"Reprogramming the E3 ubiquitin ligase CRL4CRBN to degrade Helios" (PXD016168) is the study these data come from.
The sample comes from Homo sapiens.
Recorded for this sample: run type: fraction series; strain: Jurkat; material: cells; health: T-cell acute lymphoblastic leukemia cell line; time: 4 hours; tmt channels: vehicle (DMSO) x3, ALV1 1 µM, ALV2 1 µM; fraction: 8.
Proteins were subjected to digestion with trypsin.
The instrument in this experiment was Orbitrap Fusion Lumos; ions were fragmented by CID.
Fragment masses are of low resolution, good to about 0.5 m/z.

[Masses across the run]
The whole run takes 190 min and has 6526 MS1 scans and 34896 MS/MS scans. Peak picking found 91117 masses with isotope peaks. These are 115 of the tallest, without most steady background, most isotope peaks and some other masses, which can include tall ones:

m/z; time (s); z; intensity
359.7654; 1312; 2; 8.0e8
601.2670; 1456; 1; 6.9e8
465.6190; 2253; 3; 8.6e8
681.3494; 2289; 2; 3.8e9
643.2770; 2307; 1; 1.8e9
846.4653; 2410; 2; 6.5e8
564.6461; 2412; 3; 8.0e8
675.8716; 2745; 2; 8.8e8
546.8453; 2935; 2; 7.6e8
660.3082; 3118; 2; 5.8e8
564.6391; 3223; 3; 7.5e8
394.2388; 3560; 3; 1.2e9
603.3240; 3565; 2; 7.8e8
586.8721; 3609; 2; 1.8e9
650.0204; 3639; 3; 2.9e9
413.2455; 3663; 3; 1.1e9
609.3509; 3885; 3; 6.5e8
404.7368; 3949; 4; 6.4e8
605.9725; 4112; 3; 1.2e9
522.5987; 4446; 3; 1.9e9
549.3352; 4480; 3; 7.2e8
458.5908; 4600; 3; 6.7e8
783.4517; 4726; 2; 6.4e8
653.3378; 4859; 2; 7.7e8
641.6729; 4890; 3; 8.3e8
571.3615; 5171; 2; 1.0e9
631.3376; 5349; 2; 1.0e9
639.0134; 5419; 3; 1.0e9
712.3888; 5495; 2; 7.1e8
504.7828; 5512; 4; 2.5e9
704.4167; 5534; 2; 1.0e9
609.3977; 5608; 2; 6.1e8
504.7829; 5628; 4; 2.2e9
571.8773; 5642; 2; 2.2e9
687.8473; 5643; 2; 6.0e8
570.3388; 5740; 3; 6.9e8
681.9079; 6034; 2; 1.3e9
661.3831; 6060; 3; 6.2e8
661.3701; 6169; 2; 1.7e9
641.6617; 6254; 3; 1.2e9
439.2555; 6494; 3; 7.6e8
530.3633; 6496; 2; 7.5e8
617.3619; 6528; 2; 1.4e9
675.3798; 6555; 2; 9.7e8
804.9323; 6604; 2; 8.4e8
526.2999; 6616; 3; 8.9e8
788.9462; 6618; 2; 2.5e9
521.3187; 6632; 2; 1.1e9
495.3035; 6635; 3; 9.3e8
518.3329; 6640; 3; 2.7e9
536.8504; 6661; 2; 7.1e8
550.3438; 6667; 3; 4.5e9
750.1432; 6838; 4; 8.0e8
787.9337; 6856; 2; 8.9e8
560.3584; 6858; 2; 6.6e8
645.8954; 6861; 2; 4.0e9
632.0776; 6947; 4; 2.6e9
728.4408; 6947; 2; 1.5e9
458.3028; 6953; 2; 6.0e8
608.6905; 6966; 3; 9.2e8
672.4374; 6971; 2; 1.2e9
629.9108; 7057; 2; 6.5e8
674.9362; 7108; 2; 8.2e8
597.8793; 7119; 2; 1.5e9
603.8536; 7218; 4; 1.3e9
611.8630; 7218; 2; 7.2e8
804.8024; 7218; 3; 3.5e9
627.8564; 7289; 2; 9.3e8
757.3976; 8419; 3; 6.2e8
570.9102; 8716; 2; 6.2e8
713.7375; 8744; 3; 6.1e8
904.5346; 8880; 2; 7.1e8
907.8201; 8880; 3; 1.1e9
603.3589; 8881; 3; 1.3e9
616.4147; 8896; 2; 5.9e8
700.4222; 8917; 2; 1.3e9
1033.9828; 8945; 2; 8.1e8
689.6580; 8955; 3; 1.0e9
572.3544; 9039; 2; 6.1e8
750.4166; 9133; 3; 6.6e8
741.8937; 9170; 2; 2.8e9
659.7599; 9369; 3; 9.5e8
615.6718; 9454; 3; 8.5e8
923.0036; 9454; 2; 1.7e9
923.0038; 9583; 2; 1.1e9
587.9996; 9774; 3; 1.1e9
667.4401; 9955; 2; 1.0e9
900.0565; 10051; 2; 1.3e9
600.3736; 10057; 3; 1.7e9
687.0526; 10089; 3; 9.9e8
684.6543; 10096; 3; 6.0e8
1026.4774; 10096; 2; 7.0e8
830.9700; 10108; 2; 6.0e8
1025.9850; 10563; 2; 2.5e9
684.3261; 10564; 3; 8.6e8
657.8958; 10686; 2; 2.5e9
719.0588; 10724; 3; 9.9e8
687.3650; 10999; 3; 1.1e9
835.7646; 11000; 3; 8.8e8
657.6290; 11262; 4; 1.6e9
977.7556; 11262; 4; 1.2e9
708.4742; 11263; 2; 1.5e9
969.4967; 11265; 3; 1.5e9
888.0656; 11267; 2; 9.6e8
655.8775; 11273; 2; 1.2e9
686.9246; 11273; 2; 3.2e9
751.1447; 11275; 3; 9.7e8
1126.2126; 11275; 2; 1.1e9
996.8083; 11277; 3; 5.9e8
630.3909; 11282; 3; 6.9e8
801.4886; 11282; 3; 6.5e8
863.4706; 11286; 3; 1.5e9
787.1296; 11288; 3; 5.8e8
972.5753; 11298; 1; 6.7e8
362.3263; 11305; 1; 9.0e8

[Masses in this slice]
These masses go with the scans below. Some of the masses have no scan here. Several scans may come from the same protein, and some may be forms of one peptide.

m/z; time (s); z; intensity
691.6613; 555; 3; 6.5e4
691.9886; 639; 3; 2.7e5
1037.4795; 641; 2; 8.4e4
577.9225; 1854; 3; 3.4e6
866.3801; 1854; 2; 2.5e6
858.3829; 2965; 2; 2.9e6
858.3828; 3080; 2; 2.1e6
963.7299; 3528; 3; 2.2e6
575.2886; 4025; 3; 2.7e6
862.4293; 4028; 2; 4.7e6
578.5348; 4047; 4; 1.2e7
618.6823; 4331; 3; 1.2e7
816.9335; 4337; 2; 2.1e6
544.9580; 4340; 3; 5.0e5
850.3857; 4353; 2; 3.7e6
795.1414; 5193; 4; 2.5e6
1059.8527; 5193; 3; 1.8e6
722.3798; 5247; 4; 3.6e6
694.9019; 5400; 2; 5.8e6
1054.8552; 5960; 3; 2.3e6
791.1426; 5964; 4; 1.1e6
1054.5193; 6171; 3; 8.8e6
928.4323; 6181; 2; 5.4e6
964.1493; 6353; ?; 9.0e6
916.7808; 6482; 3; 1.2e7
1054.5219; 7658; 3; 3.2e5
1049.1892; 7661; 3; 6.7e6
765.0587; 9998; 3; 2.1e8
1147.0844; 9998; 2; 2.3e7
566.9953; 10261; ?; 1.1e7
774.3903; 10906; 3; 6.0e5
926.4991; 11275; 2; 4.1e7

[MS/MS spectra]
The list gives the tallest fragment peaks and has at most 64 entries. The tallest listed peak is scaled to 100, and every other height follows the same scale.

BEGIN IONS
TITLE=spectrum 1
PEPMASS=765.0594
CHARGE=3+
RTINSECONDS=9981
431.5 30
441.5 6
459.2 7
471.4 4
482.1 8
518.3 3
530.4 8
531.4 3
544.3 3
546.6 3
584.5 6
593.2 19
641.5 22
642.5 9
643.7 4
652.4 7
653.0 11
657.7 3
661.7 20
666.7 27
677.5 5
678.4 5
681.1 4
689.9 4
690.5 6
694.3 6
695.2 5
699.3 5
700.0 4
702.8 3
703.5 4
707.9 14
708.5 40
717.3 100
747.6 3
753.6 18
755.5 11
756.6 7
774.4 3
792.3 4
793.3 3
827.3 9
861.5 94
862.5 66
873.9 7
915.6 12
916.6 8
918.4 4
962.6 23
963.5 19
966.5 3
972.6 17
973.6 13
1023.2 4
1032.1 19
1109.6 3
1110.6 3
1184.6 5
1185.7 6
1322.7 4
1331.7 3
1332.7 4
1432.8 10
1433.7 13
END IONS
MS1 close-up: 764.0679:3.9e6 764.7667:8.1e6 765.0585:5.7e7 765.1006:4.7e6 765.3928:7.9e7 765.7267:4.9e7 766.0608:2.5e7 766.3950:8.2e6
ID: [TMT6plex]-LQGINC[Carbamidomethyl]GPDFTPSFANLGR, 99%
From: Eukaryotic translation initiation factor 4 gamma 1 (EIF4G1, Q04637)
Annotated peaks:
717.3,b11++
861.5,y8
862.5,y8 isotope
431.5,y8++
666.7,b10++
962.6,y9
641.5,b4
661.7,y12++
593.2,b9++
972.6,b7
707.9,b11-H2O++
973.6,b7 isotope
915.6,b6
755.5,b5
1432.8,b11
642.5,b4 isotope
827.3,y15++
530.4,y5
916.6,b6 isotope
482.1,y9++
459.2,y4
1184.6,b9
677.5,y6
471.4,b2
689.9,y13++
1331.7,b10
1109.6,y10
531.4,y5 isotope

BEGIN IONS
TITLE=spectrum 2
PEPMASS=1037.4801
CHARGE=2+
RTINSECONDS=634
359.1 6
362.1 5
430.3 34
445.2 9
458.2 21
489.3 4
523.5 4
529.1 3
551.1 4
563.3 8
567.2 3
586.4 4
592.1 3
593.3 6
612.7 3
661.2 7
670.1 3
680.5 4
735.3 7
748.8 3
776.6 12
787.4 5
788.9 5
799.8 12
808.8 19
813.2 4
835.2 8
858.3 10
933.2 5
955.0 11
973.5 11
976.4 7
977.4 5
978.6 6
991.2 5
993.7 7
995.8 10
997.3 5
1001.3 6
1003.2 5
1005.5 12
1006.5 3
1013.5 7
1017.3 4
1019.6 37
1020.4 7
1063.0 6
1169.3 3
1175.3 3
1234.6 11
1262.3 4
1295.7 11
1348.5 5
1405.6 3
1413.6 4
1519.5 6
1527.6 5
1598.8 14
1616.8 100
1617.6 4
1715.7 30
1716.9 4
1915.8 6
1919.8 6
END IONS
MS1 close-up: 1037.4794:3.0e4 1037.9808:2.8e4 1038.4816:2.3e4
ID: [TMT6plex]-Q[Deamidated]VPGGGGGGGSGGGGGSGGGGSGGGR, 90%
From: Signal recognition particle subunit SRP68 (SRP68, Q9UHB9)
Annotated peaks:
1616.8,y24
430.3,a2
1715.7,y25
458.2,b2
808.8,y24++
1598.8,y24-H2O
799.8,y24-H2O++
1234.6,y18
858.3,y25++
1013.5,a11
976.4,y14
661.2,y9
359.1,b1
1519.5,y23
787.4,y11-H2O
977.4,y14 isotope
1527.6,b19
1348.5,y20
1413.6,b17
1617.6,y24 isotope
529.1,y7-H2O
1405.6,y21

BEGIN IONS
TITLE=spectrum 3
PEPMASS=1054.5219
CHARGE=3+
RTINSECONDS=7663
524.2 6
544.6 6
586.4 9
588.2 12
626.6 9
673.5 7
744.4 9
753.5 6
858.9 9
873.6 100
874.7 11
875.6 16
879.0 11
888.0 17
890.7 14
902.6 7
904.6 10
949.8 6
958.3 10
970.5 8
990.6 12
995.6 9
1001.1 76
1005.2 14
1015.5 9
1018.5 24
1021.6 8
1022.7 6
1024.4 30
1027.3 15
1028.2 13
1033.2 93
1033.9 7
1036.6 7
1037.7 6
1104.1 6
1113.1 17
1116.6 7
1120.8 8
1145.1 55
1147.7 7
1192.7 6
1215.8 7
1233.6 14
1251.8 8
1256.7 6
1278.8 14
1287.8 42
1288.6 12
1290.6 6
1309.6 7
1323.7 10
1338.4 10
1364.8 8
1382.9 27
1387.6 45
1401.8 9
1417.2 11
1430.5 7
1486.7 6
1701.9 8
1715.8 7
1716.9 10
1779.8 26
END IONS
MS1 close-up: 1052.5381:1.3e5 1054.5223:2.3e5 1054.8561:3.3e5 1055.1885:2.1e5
ID: [TMT6plex]-VSAVSAEPPTTLPGTHPGLSETTNPMGHM[Oxidation], 90% / [TMT6plex]-VSAVSAEPPTTLPGTHPGLSETTNPM[Oxidation]GHM, 5%
From: Transcription factor 12 (TCF12, Q99081)
Annotated peaks for the leading candidate:
873.6,b7
1145.1,y22++
1387.6,y13
1287.8,b24++
1382.9,b12
1779.8,y17
888.0,b16++
1278.8,b24-H2O++
1233.6,y11
890.7,y17++
588.2,y5
1417.2,y28++
874.7,b7 isotope
879.0,b16-H2O++
1338.4,y26++
586.4,b4
1401.8,b26++
1015.5,y9-H2O
744.4,b6
1021.6,b19++
1120.8,b21-H2O++
1251.8,b11-H2O
970.5,b8
1430.5,b27++
673.5,b5
1290.6,y12

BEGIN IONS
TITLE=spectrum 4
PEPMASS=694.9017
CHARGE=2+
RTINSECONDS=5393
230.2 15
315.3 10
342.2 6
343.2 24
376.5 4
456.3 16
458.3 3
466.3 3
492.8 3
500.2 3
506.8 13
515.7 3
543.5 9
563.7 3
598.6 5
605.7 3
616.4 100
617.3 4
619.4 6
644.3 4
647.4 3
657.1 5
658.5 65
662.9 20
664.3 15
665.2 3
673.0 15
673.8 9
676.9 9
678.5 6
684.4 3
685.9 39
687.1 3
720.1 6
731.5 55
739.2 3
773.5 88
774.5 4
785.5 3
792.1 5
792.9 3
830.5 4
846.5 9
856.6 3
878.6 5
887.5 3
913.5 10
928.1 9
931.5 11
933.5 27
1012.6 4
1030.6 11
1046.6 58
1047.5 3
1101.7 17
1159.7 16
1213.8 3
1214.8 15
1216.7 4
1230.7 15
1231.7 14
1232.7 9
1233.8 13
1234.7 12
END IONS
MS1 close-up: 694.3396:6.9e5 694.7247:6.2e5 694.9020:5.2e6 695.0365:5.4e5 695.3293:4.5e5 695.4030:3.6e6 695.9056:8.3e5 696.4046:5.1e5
ID: [TMT6plex]-SIITSDSLAPR, 55% / something unlisted, 45%
From: Acyl-coenzyme A synthetase ACSM5, mitochondrial (ACSM5, Q6NUN0), if the peptide is right
Annotated peaks:
616.4,a4
658.5,y6
1046.6,b8
731.5,b5
685.9,precursor-H2O++
933.5,b7
343.2,y3
456.3,y4
1214.8,b10
543.5,b3 or y5
846.5,b6 or y8
644.3,b4
1047.5,b8 isotope

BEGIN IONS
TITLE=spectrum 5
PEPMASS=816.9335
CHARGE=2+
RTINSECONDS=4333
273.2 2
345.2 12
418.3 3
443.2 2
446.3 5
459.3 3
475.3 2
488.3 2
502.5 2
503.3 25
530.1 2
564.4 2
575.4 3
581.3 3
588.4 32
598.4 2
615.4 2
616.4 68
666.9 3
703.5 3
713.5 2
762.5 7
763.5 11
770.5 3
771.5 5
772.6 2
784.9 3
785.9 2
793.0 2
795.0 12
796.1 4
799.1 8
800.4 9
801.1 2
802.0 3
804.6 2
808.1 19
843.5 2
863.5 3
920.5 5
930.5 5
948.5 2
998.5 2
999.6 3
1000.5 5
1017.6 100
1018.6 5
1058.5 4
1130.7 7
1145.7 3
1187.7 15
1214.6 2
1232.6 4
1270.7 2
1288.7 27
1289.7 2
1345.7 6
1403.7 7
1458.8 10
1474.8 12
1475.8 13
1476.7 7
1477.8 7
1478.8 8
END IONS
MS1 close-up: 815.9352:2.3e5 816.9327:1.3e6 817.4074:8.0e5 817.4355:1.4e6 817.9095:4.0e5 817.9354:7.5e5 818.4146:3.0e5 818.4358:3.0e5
ID: [TMT6plex]-DTGLPGC[Carbamidomethyl]QSSLLR, 99%
From: Transcription factor 12 (TCF12, Q99081)
Annotated peaks:
1017.6,y9
616.4,b4
588.4,a4
1288.7,y12
503.3,b3
808.1,precursor-H2O++
1187.7,y11
345.2,b1
1458.8,b12
1130.7,y10
1345.7,b11
930.5,b7
920.5,y8
446.3,b2
1018.6,y9 isotope
1000.5,y9-NH3
1058.5,b8
1232.6,b10
1145.7,b9
418.3,a2
575.4,y5
863.5,y7
770.5,b6
703.5,y6
999.6,y9-H2O
1289.7,y12 isotope
713.5,b5
1214.6,b10-H2O
598.4,b4-H2O
488.3,y4
1270.7,y12-H2O
475.3,a3

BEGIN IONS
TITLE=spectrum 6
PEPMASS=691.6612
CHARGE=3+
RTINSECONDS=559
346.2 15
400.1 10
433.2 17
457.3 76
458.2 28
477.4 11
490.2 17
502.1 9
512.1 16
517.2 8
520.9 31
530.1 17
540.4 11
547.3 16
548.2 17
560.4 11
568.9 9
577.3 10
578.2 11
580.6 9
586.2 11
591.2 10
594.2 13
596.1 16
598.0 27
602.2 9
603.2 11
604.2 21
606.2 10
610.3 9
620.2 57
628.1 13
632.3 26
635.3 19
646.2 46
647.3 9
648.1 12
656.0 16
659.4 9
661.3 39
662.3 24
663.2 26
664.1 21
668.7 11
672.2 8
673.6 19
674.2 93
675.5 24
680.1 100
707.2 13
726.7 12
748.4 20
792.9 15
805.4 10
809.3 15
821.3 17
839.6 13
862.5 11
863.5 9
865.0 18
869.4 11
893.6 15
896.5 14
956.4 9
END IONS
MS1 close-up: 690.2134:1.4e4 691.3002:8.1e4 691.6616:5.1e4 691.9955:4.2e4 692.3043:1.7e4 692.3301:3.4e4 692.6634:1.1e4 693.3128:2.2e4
ID: [TMT6plex]-QVPGGGGGGGSGGGGGSGGGGSGGGR, 99%
From: Signal recognition particle subunit SRP68 (SRP68, Q9UHB9)
Annotated peaks:
457.3,b2
646.2,y19++
661.3,y9
520.9,b11++
458.2,b2 isotope
604.2,y8
748.4,y10
490.2,y6
433.2,y5
547.3,y7
346.2,y4
896.5,b9
862.5,y12
805.4,y11
517.2,y15++

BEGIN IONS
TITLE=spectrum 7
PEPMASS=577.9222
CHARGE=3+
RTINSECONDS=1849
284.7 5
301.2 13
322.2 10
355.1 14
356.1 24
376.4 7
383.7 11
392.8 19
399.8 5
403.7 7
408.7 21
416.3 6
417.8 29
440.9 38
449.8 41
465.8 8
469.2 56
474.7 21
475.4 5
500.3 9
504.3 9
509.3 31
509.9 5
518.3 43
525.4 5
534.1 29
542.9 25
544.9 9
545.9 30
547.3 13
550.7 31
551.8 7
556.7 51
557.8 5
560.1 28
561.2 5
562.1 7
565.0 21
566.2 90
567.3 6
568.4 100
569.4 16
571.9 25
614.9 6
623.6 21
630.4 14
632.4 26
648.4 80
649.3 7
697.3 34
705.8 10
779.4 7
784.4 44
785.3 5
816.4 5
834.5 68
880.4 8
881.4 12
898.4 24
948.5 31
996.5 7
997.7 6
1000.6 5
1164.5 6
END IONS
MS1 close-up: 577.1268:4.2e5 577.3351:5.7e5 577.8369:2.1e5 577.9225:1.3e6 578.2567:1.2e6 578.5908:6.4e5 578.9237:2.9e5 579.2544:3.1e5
ID: [TMT6plex]-DDSTWNSEVM[Oxidation]M[Oxidation]R, 99%
From: Sp110 nuclear body protein (SP110, Q9HB58)
Annotated peaks:
568.4,y4
648.4,b4
834.5,b5
469.2,y3
784.4,y6
518.3,b7++
449.8,y7++
697.3,y5
509.3,b7-H2O++
948.5,b6
417.8,b5++
632.4,b9++
542.9,y8++
898.4,y7
474.7,b6++
623.6,b9-H2O++
392.8,y6++
569.4,y4 isotope
630.4,b4-H2O
547.3,b3
881.4,y7-NH3
383.7,y6-H2O++
322.2,y2
705.8,b10++
880.4,y7-H2O
465.8,b6-H2O++
779.4,b11++
649.3,b4 isotope
1164.5,b8
284.7,y4++
785.3,y6 isotope
816.4,b5-H2O

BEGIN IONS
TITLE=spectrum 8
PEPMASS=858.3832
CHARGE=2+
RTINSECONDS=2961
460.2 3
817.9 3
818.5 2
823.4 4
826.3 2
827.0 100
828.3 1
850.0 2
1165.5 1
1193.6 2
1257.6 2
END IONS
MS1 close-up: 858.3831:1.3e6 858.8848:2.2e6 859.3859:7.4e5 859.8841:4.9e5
ID: [TMT6plex]-DDSTWNSEVM[Oxidation]MR, 30% / [TMT6plex]-DDSTWNSEVMM[Oxidation]R, 25% / something unlisted, 45%
From: Sp110 nuclear body protein (SP110, Q9HB58), if the peptide is right
Annotated peaks for the leading candidate:
460.2,b2

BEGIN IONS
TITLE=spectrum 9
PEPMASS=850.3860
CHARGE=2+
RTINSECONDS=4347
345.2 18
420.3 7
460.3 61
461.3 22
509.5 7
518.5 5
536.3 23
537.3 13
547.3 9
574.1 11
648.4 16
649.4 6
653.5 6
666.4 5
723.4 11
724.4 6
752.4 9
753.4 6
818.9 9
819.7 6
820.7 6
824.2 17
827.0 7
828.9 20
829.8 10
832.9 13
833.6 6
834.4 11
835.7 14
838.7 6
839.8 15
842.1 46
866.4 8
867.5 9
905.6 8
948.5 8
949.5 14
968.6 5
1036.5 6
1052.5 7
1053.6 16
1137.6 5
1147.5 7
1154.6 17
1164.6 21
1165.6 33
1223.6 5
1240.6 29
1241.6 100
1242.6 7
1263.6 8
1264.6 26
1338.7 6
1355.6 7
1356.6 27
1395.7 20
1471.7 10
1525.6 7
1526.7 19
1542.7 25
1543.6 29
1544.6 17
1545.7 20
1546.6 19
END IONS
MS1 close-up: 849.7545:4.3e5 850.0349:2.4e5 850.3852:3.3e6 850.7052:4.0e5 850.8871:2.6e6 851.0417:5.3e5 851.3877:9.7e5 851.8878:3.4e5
Against scan 7, the neutral mass is about 31.99 Da lighter. Shared peaks include scan 7's b3, b4, b5, b6 and b8. Moved by the same mass: scan 7's y4 to 536.3, y6 to 752.4, y7 to 866.4.
ID: [TMT6plex]-DDSTWNSEVMMR, 99%
From: Sp110 nuclear body protein (SP110, Q9HB58)
Annotated peaks:
460.3,b2
1240.6,y10
536.3,y4
461.3,b2 isotope
1164.6,b8
345.2,b1
648.4,b4
834.4,b5
752.4,y6
547.3,b3
948.5,b6
1263.6,b9
866.4,y7
1355.6,y11
1147.5,b8-NH3
1052.5,y8
1525.6,b11
420.3,y3-NH3
1338.7,y11-NH3
649.4,b4 isotope
1223.6,y10-NH3

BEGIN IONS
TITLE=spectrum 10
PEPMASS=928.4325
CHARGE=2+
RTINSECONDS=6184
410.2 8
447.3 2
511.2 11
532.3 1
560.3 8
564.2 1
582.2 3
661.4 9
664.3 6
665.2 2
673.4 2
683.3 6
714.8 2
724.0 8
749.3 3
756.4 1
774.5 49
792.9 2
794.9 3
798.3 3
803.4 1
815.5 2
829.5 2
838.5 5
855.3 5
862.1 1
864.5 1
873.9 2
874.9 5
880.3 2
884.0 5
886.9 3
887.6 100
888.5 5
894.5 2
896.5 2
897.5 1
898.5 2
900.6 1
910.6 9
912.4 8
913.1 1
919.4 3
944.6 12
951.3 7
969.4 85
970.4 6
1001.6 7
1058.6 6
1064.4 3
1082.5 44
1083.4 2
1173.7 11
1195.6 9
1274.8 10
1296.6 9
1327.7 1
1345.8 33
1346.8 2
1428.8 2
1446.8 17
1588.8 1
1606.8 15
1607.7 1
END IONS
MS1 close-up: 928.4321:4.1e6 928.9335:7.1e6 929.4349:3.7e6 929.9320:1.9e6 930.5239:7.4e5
ID: [TMT6plex]-GC[Carbamidomethyl]ITIIGGGDTATC[Carbamidomethyl]C[Carbamidomethyl]A, 99%
From: Phosphoglycerate kinase 1 (PGK1, P00558)
Annotated peaks:
887.6,b6
969.4,y10
774.5,b5
1082.5,y11
1345.8,b12
1446.8,b13
1606.8,b14
944.6,b7
511.2,y4
1173.7,b10
1274.8,b11
661.4,b4
1296.6,y13
1195.6,y12
912.4,y9
560.3,b3
410.2,y3
1001.6,b8
951.3,y10-H2O
683.3,y6
970.4,y10 isotope
1058.6,b9
888.5,b6 isotope
855.3,y8
798.3,y7
582.2,y5
919.4,precursor-H2O++
1064.4,y11-H2O
1083.4,y11 isotope
447.3,b2
1346.8,b12 isotope
1428.8,b13-H2O
1607.7,b14 isotope

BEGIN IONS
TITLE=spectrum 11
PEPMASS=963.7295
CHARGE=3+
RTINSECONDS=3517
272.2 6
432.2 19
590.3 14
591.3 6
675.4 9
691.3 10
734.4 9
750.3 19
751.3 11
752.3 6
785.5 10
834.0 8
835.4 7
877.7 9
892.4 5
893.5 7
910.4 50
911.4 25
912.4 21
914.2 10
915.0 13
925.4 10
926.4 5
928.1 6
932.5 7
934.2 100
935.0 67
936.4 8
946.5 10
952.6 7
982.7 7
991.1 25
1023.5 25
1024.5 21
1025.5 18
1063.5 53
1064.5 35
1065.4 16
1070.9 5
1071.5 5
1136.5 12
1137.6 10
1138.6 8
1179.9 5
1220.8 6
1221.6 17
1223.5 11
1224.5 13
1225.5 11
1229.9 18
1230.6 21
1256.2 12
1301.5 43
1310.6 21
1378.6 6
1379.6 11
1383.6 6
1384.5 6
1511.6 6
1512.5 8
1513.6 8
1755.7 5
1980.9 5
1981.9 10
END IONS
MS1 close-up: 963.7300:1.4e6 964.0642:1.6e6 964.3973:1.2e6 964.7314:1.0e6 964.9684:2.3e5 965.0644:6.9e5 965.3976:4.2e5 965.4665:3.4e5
ID: [TMT6plex]-NSDEC[Carbamidomethyl]EVC[Carbamidomethyl]C[Carbamidomethyl]QGGQLLC[Carbamidomethyl]C[Carbamidomethyl]GTC[Carbamidomethyl]PR, 99%
From: Sp110 nuclear body protein (SP110, Q9HB58)
Annotated peaks:
934.2,b14++
1063.5,b7
910.4,y7
1064.5,b7 isotope
911.4,y7 isotope
1023.5,y8
750.3,y6
432.2,y3
1229.9,y20++ or b19++
590.3,y5
1136.5,y9
751.3,y6 isotope
1223.5,b8
914.2,y15++
1137.6,y9 isotope
675.4,b4
877.7,b13++
936.4,a6
834.0,y14++
835.4,b5
893.5,y7-NH3
1378.6,y12
1384.5,b9 isotope
1383.6,b9
1511.6,b10
591.3,y5 isotope
272.2,y2
892.4,y7-H2O

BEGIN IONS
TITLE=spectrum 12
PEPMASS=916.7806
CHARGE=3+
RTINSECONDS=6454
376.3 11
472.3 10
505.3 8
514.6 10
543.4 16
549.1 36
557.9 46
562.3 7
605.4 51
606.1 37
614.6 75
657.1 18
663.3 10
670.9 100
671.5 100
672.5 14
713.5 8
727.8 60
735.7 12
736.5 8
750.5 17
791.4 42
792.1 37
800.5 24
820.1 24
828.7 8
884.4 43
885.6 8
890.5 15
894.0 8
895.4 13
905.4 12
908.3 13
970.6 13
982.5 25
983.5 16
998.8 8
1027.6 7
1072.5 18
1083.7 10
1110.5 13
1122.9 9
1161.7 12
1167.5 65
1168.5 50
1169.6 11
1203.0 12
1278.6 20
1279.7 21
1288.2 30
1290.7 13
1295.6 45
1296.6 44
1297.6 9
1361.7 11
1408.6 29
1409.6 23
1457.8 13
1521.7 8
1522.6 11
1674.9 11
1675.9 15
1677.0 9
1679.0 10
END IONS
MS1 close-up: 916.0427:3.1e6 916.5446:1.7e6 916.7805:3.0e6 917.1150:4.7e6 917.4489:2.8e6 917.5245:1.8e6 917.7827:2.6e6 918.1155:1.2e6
ID: [TMT6plex]-IC[Carbamidomethyl]NIC[Carbamidomethyl]HSLLIQGQSC[Carbamidomethyl]ETC[Carbamidomethyl]GIR, 99%
From: Non-structural maintenance of chromosomes element 1 homolog (NSMCE1, Q8WV22)
Annotated peaks:
670.9,b9++
614.6,b8++
1167.5,y10
727.8,b10++
1168.5,y10 isotope
557.9,b7++
1295.6,y11
1296.6,y11 isotope
884.4,b13++
791.4,b11++
606.1,y5
1408.6,y12
982.5,y8
820.1,b12++
1409.6,y12 isotope
1278.6,y11-NH3 or b20-H2O++
1072.5,b16++
983.5,y8 isotope
890.5,b5
1110.5,y9
895.4,y7
1203.0,b18++
514.6,b6++
1122.9,b17++
713.5,b4-NH3
998.8,b15-H2O++
1521.7,y13
505.3,y4
1027.6,b6

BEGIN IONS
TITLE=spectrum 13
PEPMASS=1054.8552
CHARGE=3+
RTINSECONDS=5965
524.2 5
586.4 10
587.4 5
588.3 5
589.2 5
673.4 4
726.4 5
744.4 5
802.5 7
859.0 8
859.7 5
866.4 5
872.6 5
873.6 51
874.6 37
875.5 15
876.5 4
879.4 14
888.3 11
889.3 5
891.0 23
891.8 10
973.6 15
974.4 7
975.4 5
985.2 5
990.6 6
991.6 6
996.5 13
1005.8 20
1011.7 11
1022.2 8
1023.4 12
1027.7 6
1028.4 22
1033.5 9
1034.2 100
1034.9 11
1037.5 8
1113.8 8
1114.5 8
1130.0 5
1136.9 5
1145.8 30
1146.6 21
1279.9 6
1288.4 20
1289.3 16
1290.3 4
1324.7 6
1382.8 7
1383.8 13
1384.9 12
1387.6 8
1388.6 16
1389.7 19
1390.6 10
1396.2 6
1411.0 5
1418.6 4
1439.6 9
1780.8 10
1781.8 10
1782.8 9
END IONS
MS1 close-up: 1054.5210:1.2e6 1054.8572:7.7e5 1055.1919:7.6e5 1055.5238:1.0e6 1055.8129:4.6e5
ID: [TMT6plex]-VSAVSAEPPTTLPGTHPGLSETTNPM[Oxidation]GHM with an M+1 precursor, 50% / [TMT6plex]-VSAVSAEPPTTLPGTHPGLSETTN[Deamidated]PM[Oxidation]GHM, 30% / [TMT6plex]-VSAVSAEPPTTLPGTHPGLSETTNPMGHM[Oxidation] with an M+1 precursor, 10%
From: Transcription factor 12 (TCF12, Q99081)
Annotated peaks for the leading candidate:
873.6,b7
874.6,b7 isotope
888.3,b16++
586.4,b4
1033.5,y9
1387.6,y13
1382.8,b12
744.4,b6
726.4,b6-H2O
859.7,y25+++
673.4,b5

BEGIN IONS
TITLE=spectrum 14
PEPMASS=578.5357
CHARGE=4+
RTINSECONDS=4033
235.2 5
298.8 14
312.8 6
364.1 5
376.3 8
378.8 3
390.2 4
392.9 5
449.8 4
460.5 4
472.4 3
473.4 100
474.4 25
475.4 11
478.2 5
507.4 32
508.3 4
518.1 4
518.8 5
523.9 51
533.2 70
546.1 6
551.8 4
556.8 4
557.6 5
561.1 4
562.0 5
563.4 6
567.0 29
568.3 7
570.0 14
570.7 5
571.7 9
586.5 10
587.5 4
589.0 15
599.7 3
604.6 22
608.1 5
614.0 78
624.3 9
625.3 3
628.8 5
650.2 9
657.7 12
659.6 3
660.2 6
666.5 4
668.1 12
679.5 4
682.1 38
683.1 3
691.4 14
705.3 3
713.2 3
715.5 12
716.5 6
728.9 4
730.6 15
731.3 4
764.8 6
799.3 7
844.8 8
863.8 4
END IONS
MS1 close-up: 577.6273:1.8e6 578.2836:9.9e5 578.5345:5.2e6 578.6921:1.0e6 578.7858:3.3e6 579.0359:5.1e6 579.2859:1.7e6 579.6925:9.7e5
ID: [TMT6plex]-C[Carbamidomethyl]PHC[Carbamidomethyl]NDYWPHEIPK[TMT6plex], 99%
From: Non-structural maintenance of chromosomes element 1 homolog (NSMCE1, Q8WV22)
Annotated peaks:
473.4,y2
614.0,b12+++
533.2,b10+++
682.1,b8++
507.4,b6++
474.4,y2 isotope
589.0,b7++
730.6,b9++
715.5,y4
586.5,y3
624.3,b3
650.2,y8++
844.8,y11++
376.3,y1
716.5,y4 isotope
390.2,b1
587.5,y3 isotope
625.3,b3 isotope

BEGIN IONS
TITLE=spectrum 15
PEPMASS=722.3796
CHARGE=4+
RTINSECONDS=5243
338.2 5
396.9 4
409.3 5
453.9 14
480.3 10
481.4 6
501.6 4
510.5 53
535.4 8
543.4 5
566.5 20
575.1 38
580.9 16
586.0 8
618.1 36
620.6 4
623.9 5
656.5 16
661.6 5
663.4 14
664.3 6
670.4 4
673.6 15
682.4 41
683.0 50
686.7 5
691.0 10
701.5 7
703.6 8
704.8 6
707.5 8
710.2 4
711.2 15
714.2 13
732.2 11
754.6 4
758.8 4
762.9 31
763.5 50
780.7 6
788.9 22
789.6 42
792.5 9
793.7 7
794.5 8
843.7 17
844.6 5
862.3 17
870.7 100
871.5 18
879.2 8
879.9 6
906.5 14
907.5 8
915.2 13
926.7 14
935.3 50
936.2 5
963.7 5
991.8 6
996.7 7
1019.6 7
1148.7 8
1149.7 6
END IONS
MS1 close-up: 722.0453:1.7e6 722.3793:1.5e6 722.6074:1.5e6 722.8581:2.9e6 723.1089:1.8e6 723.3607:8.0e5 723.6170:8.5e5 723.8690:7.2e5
ID: unassigned

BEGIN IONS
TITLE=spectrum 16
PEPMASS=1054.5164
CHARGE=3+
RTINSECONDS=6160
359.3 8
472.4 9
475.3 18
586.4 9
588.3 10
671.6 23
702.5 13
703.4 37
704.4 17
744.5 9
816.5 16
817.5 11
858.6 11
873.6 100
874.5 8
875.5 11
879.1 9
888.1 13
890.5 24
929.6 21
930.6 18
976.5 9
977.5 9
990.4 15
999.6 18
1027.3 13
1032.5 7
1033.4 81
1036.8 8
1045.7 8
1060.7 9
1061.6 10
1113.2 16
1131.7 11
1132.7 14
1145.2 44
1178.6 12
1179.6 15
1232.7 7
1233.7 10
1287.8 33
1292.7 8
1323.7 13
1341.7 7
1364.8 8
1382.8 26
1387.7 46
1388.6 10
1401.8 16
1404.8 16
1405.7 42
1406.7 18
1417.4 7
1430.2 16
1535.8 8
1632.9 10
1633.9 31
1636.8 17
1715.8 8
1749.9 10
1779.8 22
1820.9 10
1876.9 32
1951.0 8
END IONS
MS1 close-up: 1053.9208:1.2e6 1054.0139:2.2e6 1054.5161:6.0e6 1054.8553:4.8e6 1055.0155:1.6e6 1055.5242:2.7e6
Same precursor as scan 3, but 25 min earlier. Recurring here: scan 3's b27++, y5, y11, y13, y17, y17++, y22++ and y28++.
ID: [TMT6plex]-VSAVSAEPPTTLPGTHPGLSETTNPMGHM[Oxidation], 80% / [TMT6plex]-VSAVSAEPPTTLPGTHPGLSETTNPM[Oxidation]GHM, 5%
From: Transcription factor 12 (TCF12, Q99081)
Annotated peaks for the leading candidate:
873.6,b7
1033.4,y9
1387.7,y13
1145.2,y22++
1287.8,b24++
1382.8,b12
890.5,y17++
1779.8,y17
999.6,b28+++
1401.8,b26++
1430.2,b27++
888.1,b16++
1388.6,y13 isotope
1233.7,y11
588.3,y5
586.4,b4
744.5,b6
879.1,b16-H2O++
874.5,b7 isotope
1417.4,y28++

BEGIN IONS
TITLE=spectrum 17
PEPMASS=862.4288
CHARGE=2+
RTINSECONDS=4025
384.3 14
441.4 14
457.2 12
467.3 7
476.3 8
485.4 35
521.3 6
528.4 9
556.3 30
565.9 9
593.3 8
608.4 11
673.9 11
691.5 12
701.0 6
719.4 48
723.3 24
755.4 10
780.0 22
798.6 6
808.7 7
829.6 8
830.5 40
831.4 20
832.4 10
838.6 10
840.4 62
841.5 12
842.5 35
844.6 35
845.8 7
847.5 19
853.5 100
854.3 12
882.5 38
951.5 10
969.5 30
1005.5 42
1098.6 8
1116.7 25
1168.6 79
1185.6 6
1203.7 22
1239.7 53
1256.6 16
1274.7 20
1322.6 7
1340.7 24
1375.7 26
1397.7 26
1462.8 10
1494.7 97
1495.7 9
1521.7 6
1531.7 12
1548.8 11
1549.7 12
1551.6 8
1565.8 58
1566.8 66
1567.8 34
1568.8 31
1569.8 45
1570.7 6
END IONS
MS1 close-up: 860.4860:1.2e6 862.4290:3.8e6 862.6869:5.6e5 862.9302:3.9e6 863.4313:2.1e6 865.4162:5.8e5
ID: [TMT6plex]-PGTAYYSFSATSSR, 99%
From: Transcription factor 12 (TCF12, Q99081)
Annotated peaks:
853.5,precursor-H2O++
1168.6,y10
1239.7,y11
719.4,b5
1005.5,y9
882.5,b6
842.5,y8
485.4,b3
969.5,b7
556.3,b4
1375.7,b11
1397.7,y13
1116.7,b8
1340.7,y12
1203.7,b9
1274.7,b10
1256.6,b10-H2O
384.3,b2
1549.7,b13
691.5,a5
457.2,a3
608.4,y6
755.4,y7
1462.8,b12
951.5,b7-H2O
528.4,a4
1098.6,b8-H2O
467.3,b3-H2O
1322.6,y12-H2O
521.3,y5
1521.7,a13
1185.6,b9-H2O

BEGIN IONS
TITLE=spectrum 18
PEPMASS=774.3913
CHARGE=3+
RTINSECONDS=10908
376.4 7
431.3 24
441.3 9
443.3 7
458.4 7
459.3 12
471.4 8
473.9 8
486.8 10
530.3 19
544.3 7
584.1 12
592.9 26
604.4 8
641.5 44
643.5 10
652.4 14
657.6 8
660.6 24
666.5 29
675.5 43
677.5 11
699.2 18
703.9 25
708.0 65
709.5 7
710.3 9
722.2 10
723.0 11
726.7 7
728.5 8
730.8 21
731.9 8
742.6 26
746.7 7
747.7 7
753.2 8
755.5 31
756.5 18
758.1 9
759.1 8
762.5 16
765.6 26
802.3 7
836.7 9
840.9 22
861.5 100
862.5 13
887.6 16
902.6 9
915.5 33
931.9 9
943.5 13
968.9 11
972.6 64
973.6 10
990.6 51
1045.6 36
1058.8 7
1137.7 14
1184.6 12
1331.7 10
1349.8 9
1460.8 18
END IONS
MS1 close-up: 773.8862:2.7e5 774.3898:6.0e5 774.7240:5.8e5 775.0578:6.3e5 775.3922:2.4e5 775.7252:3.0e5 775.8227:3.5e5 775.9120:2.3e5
Compared with scan 1, this peptide measures about 28.00 Da heavier. Shared peaks include scan 1's b9, b9++, b10, y4, y5, y6, y8 and y8++. Shifted by that mass, divided by the ion's charge: scan 1's b11 to 1460.8, b11++ to 730.8, y9 to 990.6, y10 to 1137.7, y12++ to 675.5.
ID: [TMT6plex]-LQGINC[Carbamidomethyl]GPDFT[Formyl]PSFANLGR, 90%
From: Eukaryotic translation initiation factor 4 gamma 1 (EIF4G1, Q04637)
Annotated peaks:
861.5,y8
972.6,b7
990.6,y9
641.5,b4
675.5,y12++
1045.6,b17++
915.5,b6
755.5,b5
666.5,b10++ or y12-H2O++
592.9,b9++
703.9,y13++
431.3,y8++
840.9,y15++
730.8,b11++
530.3,y5
756.5,b5 isotope
1460.8,b11
887.6,a6 or b14-H2O++
1137.7,y10
862.5,y8 isotope
584.1,b9-H2O++
1184.6,b9
459.3,y4
677.5,y6
486.8,y9-H2O++ or b7++
1331.7,b10
973.6,b7 isotope
931.9,b15++
1349.8,y12
441.3,y4-H2O
471.4,b2
657.6,b10-H2O++
458.4,b6++
443.3,a2

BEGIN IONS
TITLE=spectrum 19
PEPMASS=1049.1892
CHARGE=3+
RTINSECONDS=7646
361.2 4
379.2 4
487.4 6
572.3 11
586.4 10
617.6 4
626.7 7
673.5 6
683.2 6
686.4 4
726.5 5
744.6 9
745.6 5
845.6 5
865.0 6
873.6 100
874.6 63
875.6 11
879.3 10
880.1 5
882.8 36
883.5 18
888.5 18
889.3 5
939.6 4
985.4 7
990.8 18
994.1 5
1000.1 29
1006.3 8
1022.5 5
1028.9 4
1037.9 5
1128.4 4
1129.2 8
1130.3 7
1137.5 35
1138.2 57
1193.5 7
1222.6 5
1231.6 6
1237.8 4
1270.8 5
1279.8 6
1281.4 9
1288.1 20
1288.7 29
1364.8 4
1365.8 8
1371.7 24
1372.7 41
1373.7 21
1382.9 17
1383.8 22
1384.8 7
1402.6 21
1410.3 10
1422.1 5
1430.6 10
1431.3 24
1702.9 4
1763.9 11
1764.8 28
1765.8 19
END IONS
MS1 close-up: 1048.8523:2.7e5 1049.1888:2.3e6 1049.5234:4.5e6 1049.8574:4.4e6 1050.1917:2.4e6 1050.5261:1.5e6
Compared with scan 3, this peptide measures about 16.00 Da lighter. Recurring here: scan 3's b4, b5, b6, b7, b12, b24++ and b27++. Shifted by that mass, divided by the ion's charge: scan 3's y5 to 572.3, y13 to 1371.7, y17 to 1763.9, y17++ to 882.8, y22++ to 1137.5.
ID: [TMT6plex]-VSAVSAEPPTTLPGTHPGLSETTNPMGHM, 90%
From: Transcription factor 12 (TCF12, Q99081)
Annotated peaks:
873.6,b7
874.6,b7 isotope
882.8,y17++
1137.5,y22++
1371.7,y13
1288.1,b24++
888.5,y8
1382.9,b12
572.3,y5
1763.9,y17
879.3,b16-H2O++
586.4,b4
1430.6,b27++
744.6,b6
1365.8,y27++
673.5,b5
487.4,b3
745.6,b6 isotope
726.5,b6-H2O
845.6,a7
1364.8,b12-H2O

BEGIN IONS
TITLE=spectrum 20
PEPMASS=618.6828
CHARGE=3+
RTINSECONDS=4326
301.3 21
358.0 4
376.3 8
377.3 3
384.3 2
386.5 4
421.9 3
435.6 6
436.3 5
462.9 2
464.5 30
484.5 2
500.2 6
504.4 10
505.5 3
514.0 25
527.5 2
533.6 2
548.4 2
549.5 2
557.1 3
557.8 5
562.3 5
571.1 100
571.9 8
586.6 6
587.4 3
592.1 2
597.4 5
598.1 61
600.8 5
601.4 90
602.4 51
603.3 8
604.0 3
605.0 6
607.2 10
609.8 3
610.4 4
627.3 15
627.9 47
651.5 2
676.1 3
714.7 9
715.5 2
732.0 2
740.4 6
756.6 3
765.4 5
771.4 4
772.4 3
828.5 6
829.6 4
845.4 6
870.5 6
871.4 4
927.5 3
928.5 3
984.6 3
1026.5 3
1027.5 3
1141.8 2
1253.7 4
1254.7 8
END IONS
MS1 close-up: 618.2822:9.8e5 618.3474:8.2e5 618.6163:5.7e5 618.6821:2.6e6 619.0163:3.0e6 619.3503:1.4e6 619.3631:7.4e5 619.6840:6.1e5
ID: [TMT6plex]-AHS[Formyl]SMVGVNLPQK[TMT6plex], 50% / [TMT6plex]-AHSS[Formyl]MVGVNLPQK[TMT6plex], 35% / something unlisted, 15%
From: Phosphoglycerate kinase 1 (PGK1, P00558)
Annotated peaks for the leading candidate:
571.1,b9++
601.4,y3
464.5,y6++ or b7++
514.0,b8++
301.3,b1
627.3,b10++
504.4,y2
714.7,y4
376.3,y1
870.5,b6
828.5,y5
1253.7,b10
829.6,y5 isotope
871.4,b6 isotope
771.4,b5
505.5,y2 isotope
676.1,b11++
984.6,y7
927.5,b7
715.5,y4 isotope
651.5,y10++

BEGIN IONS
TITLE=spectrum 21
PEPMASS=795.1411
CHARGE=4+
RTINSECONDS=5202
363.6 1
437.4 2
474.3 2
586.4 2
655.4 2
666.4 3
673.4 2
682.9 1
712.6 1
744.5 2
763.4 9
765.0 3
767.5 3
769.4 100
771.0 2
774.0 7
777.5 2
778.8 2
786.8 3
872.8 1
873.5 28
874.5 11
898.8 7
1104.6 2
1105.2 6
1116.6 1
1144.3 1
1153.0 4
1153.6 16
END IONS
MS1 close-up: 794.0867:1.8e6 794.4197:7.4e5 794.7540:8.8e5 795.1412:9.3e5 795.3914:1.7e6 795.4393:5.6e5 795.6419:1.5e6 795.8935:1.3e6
Relative to scan 3, the neutral mass is about 15.99 Da heavier. Recurring here: scan 3's b4, b6 and b7. Shifted by that mass, divided by the ion's charge: that scan's y17++ to 898.8, y22++ to 1153.0.
ID: [TMT6plex]-VSAVSAEPPTTLPGTHPGLSETTNPM[Oxidation]GHM[Oxidation], 90%
From: Transcription factor 12 (TCF12, Q99081)
Annotated peaks:
769.4,b14++ or y22+++
873.5,b7
874.5,b7 isotope
763.4,y22-H2O+++ or y22-NH3+++
898.8,y17++
1153.0,y22++
437.4,b7++
586.4,b4
744.5,b6
1104.6,y21++

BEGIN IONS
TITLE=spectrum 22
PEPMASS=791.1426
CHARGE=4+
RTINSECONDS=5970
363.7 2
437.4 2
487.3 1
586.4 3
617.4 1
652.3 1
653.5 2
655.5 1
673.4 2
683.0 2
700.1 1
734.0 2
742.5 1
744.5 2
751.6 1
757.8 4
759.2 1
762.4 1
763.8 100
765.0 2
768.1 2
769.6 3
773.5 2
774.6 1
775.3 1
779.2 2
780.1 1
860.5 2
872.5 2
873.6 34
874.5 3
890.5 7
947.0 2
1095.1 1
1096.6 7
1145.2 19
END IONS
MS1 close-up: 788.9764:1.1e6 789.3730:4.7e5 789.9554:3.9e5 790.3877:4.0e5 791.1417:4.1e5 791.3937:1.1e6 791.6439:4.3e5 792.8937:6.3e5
The same neutral mass as scan 3, in a different charge state, but 28 min earlier. A modification may sit on another residue here, which would move the fragments between the two sites. Recurring here: that scan's b4, b5, b6, b7, y17++ and y22++.
ID: [TMT6plex]-VSAVSAEPPTTLPGTHPGLSETTNPM[Oxidation]GHM, 55% / [TMT6plex]-VSAVSAEPPTTLPGTHPGLSETTNPMGHM[Oxidation], 35%
From: Transcription factor 12 (TCF12, Q99081)
Annotated peaks for the leading candidate:
763.8,y22+++
873.6,b7
1145.2,y22++
890.5,y17++
1096.6,y21++
874.5,b7 isotope
586.4,b4
744.5,b6
673.4,b5
947.0,y18++

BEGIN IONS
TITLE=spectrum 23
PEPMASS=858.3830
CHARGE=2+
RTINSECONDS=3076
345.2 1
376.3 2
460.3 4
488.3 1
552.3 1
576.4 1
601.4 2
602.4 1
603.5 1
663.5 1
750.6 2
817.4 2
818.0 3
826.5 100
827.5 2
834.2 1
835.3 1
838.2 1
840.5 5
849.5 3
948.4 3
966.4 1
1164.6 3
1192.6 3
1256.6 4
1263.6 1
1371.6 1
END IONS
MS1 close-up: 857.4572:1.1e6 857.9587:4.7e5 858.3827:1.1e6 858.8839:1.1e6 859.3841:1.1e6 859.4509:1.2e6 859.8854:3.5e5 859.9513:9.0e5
ID: [TMT6plex]-DDSTWNSEVM[Oxidation]MR, 45% / [TMT6plex]-DDSTWNSEVMM[Oxidation]R, 45%
From: Sp110 nuclear body protein (SP110, Q9HB58)
Annotated peaks for the leading candidate:
1256.6,y10
460.3,b2
849.5,precursor-H2O++
1164.6,b8
948.4,b6
817.4,b5-NH3
750.6,y6-H2O
1263.6,b9
345.2,b1
552.3,y4

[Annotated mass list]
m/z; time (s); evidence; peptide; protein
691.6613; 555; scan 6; [TMT6plex]-QVPGGGGGGGSGGGGGSGGGGSGGGR; SRP68
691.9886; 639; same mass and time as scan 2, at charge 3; [TMT6plex]-Q[Deamidated]VPGGGGGGGSGGGGGSGGGGSGGGR; SRP68
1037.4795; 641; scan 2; [TMT6plex]-Q[Deamidated]VPGGGGGGGSGGGGGSGGGGSGGGR; SRP68
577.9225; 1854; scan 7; [TMT6plex]-DDSTWNSEVM[Oxidation]M[Oxidation]R; SP110
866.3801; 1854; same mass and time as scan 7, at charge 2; [TMT6plex]-DDSTWNSEVM[Oxidation]M[Oxidation]R; SP110
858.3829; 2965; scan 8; [TMT6plex]-DDSTWNSEVM[Oxidation]MR (only a guess); SP110, if the peptide is right
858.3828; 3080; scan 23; [TMT6plex]-DDSTWNSEVM[Oxidation]MR (site uncertain); SP110
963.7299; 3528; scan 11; [TMT6plex]-NSDEC[Carbamidomethyl]EVC[Carbamidomethyl]C[Carbamidomethyl]QGGQLLC[Carbamidomethyl]C[Carbamidomethyl]GTC[Carbamidomethyl]PR; SP110
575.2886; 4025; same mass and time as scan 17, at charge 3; [TMT6plex]-PGTAYYSFSATSSR; TCF12
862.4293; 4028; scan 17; [TMT6plex]-PGTAYYSFSATSSR; TCF12
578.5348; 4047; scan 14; [TMT6plex]-C[Carbamidomethyl]PHC[Carbamidomethyl]NDYWPHEIPK[TMT6plex]; NSMCE1
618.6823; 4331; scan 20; [TMT6plex]-AHS[Formyl]SMVGVNLPQK[TMT6plex] (site uncertain); PGK1
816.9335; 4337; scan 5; [TMT6plex]-DTGLPGC[Carbamidomethyl]QSSLLR; TCF12
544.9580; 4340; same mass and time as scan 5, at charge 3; [TMT6plex]-DTGLPGC[Carbamidomethyl]QSSLLR; TCF12
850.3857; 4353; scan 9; [TMT6plex]-DDSTWNSEVMMR; SP110
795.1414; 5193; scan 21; [TMT6plex]-VSAVSAEPPTTLPGTHPGLSETTNPM[Oxidation]GHM[Oxidation]; TCF12
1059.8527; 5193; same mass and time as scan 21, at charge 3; [TMT6plex]-VSAVSAEPPTTLPGTHPGLSETTNPM[Oxidation]GHM[Oxidation]; TCF12
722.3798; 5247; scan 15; unknown; -
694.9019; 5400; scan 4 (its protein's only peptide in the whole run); [TMT6plex]-SIITSDSLAPR (uncertain); ACSM5, if the peptide is right (rests on one peptide)
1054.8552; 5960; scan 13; [TMT6plex]-VSAVSAEPPTTLPGTHPGLSETTNPM[Oxidation]GHM with an M+1 precursor (modification uncertain); TCF12
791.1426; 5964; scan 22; [TMT6plex]-VSAVSAEPPTTLPGTHPGLSETTNPM[Oxidation]GHM (site uncertain); TCF12
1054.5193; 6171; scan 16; [TMT6plex]-VSAVSAEPPTTLPGTHPGLSETTNPMGHM[Oxidation] (site uncertain); TCF12
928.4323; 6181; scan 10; [TMT6plex]-GC[Carbamidomethyl]ITIIGGGDTATC[Carbamidomethyl]C[Carbamidomethyl]A; PGK1
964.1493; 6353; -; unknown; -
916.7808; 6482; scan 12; [TMT6plex]-IC[Carbamidomethyl]NIC[Carbamidomethyl]HSLLIQGQSC[Carbamidomethyl]ETC[Carbamidomethyl]GIR; NSMCE1
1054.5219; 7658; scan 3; [TMT6plex]-VSAVSAEPPTTLPGTHPGLSETTNPMGHM[Oxidation] (site uncertain); TCF12
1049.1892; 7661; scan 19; [TMT6plex]-VSAVSAEPPTTLPGTHPGLSETTNPMGHM; TCF12
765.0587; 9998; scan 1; [TMT6plex]-LQGINC[Carbamidomethyl]GPDFTPSFANLGR; EIF4G1
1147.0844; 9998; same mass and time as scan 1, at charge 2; [TMT6plex]-LQGINC[Carbamidomethyl]GPDFTPSFANLGR; EIF4G1
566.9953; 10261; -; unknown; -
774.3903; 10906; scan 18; [TMT6plex]-LQGINC[Carbamidomethyl]GPDFT[Formyl]PSFANLGR; EIF4G1
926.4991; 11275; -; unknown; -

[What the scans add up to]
- Scans 3, 5, 13, 16, 17, 19, 21 and 22: 3 peptides of Transcription factor 12 (TCF12, Q99081). These scans cover residues 123-135, 152-165 and 654-682 of its 682 residues.
- Scans 7, 9, 11 and 23: 2 peptides of Sp110 nuclear body protein (SP110, Q9HB58). These scans cover residues 400-411 and 533-554 of its 689 residues. Scan 8 may belong here too.
- Scans 10 and 20: 2 peptides of Phosphoglycerate kinase 1 (PGK1, P00558). These scans cover residues 172-184 and 366-381 of its 417 residues.
- Scans 12 and 14: 2 peptides of Non-structural maintenance of chromosomes element 1 homolog (NSMCE1, Q8WV22). These scans cover residues 190-210 and 228-241 of its 266 residues.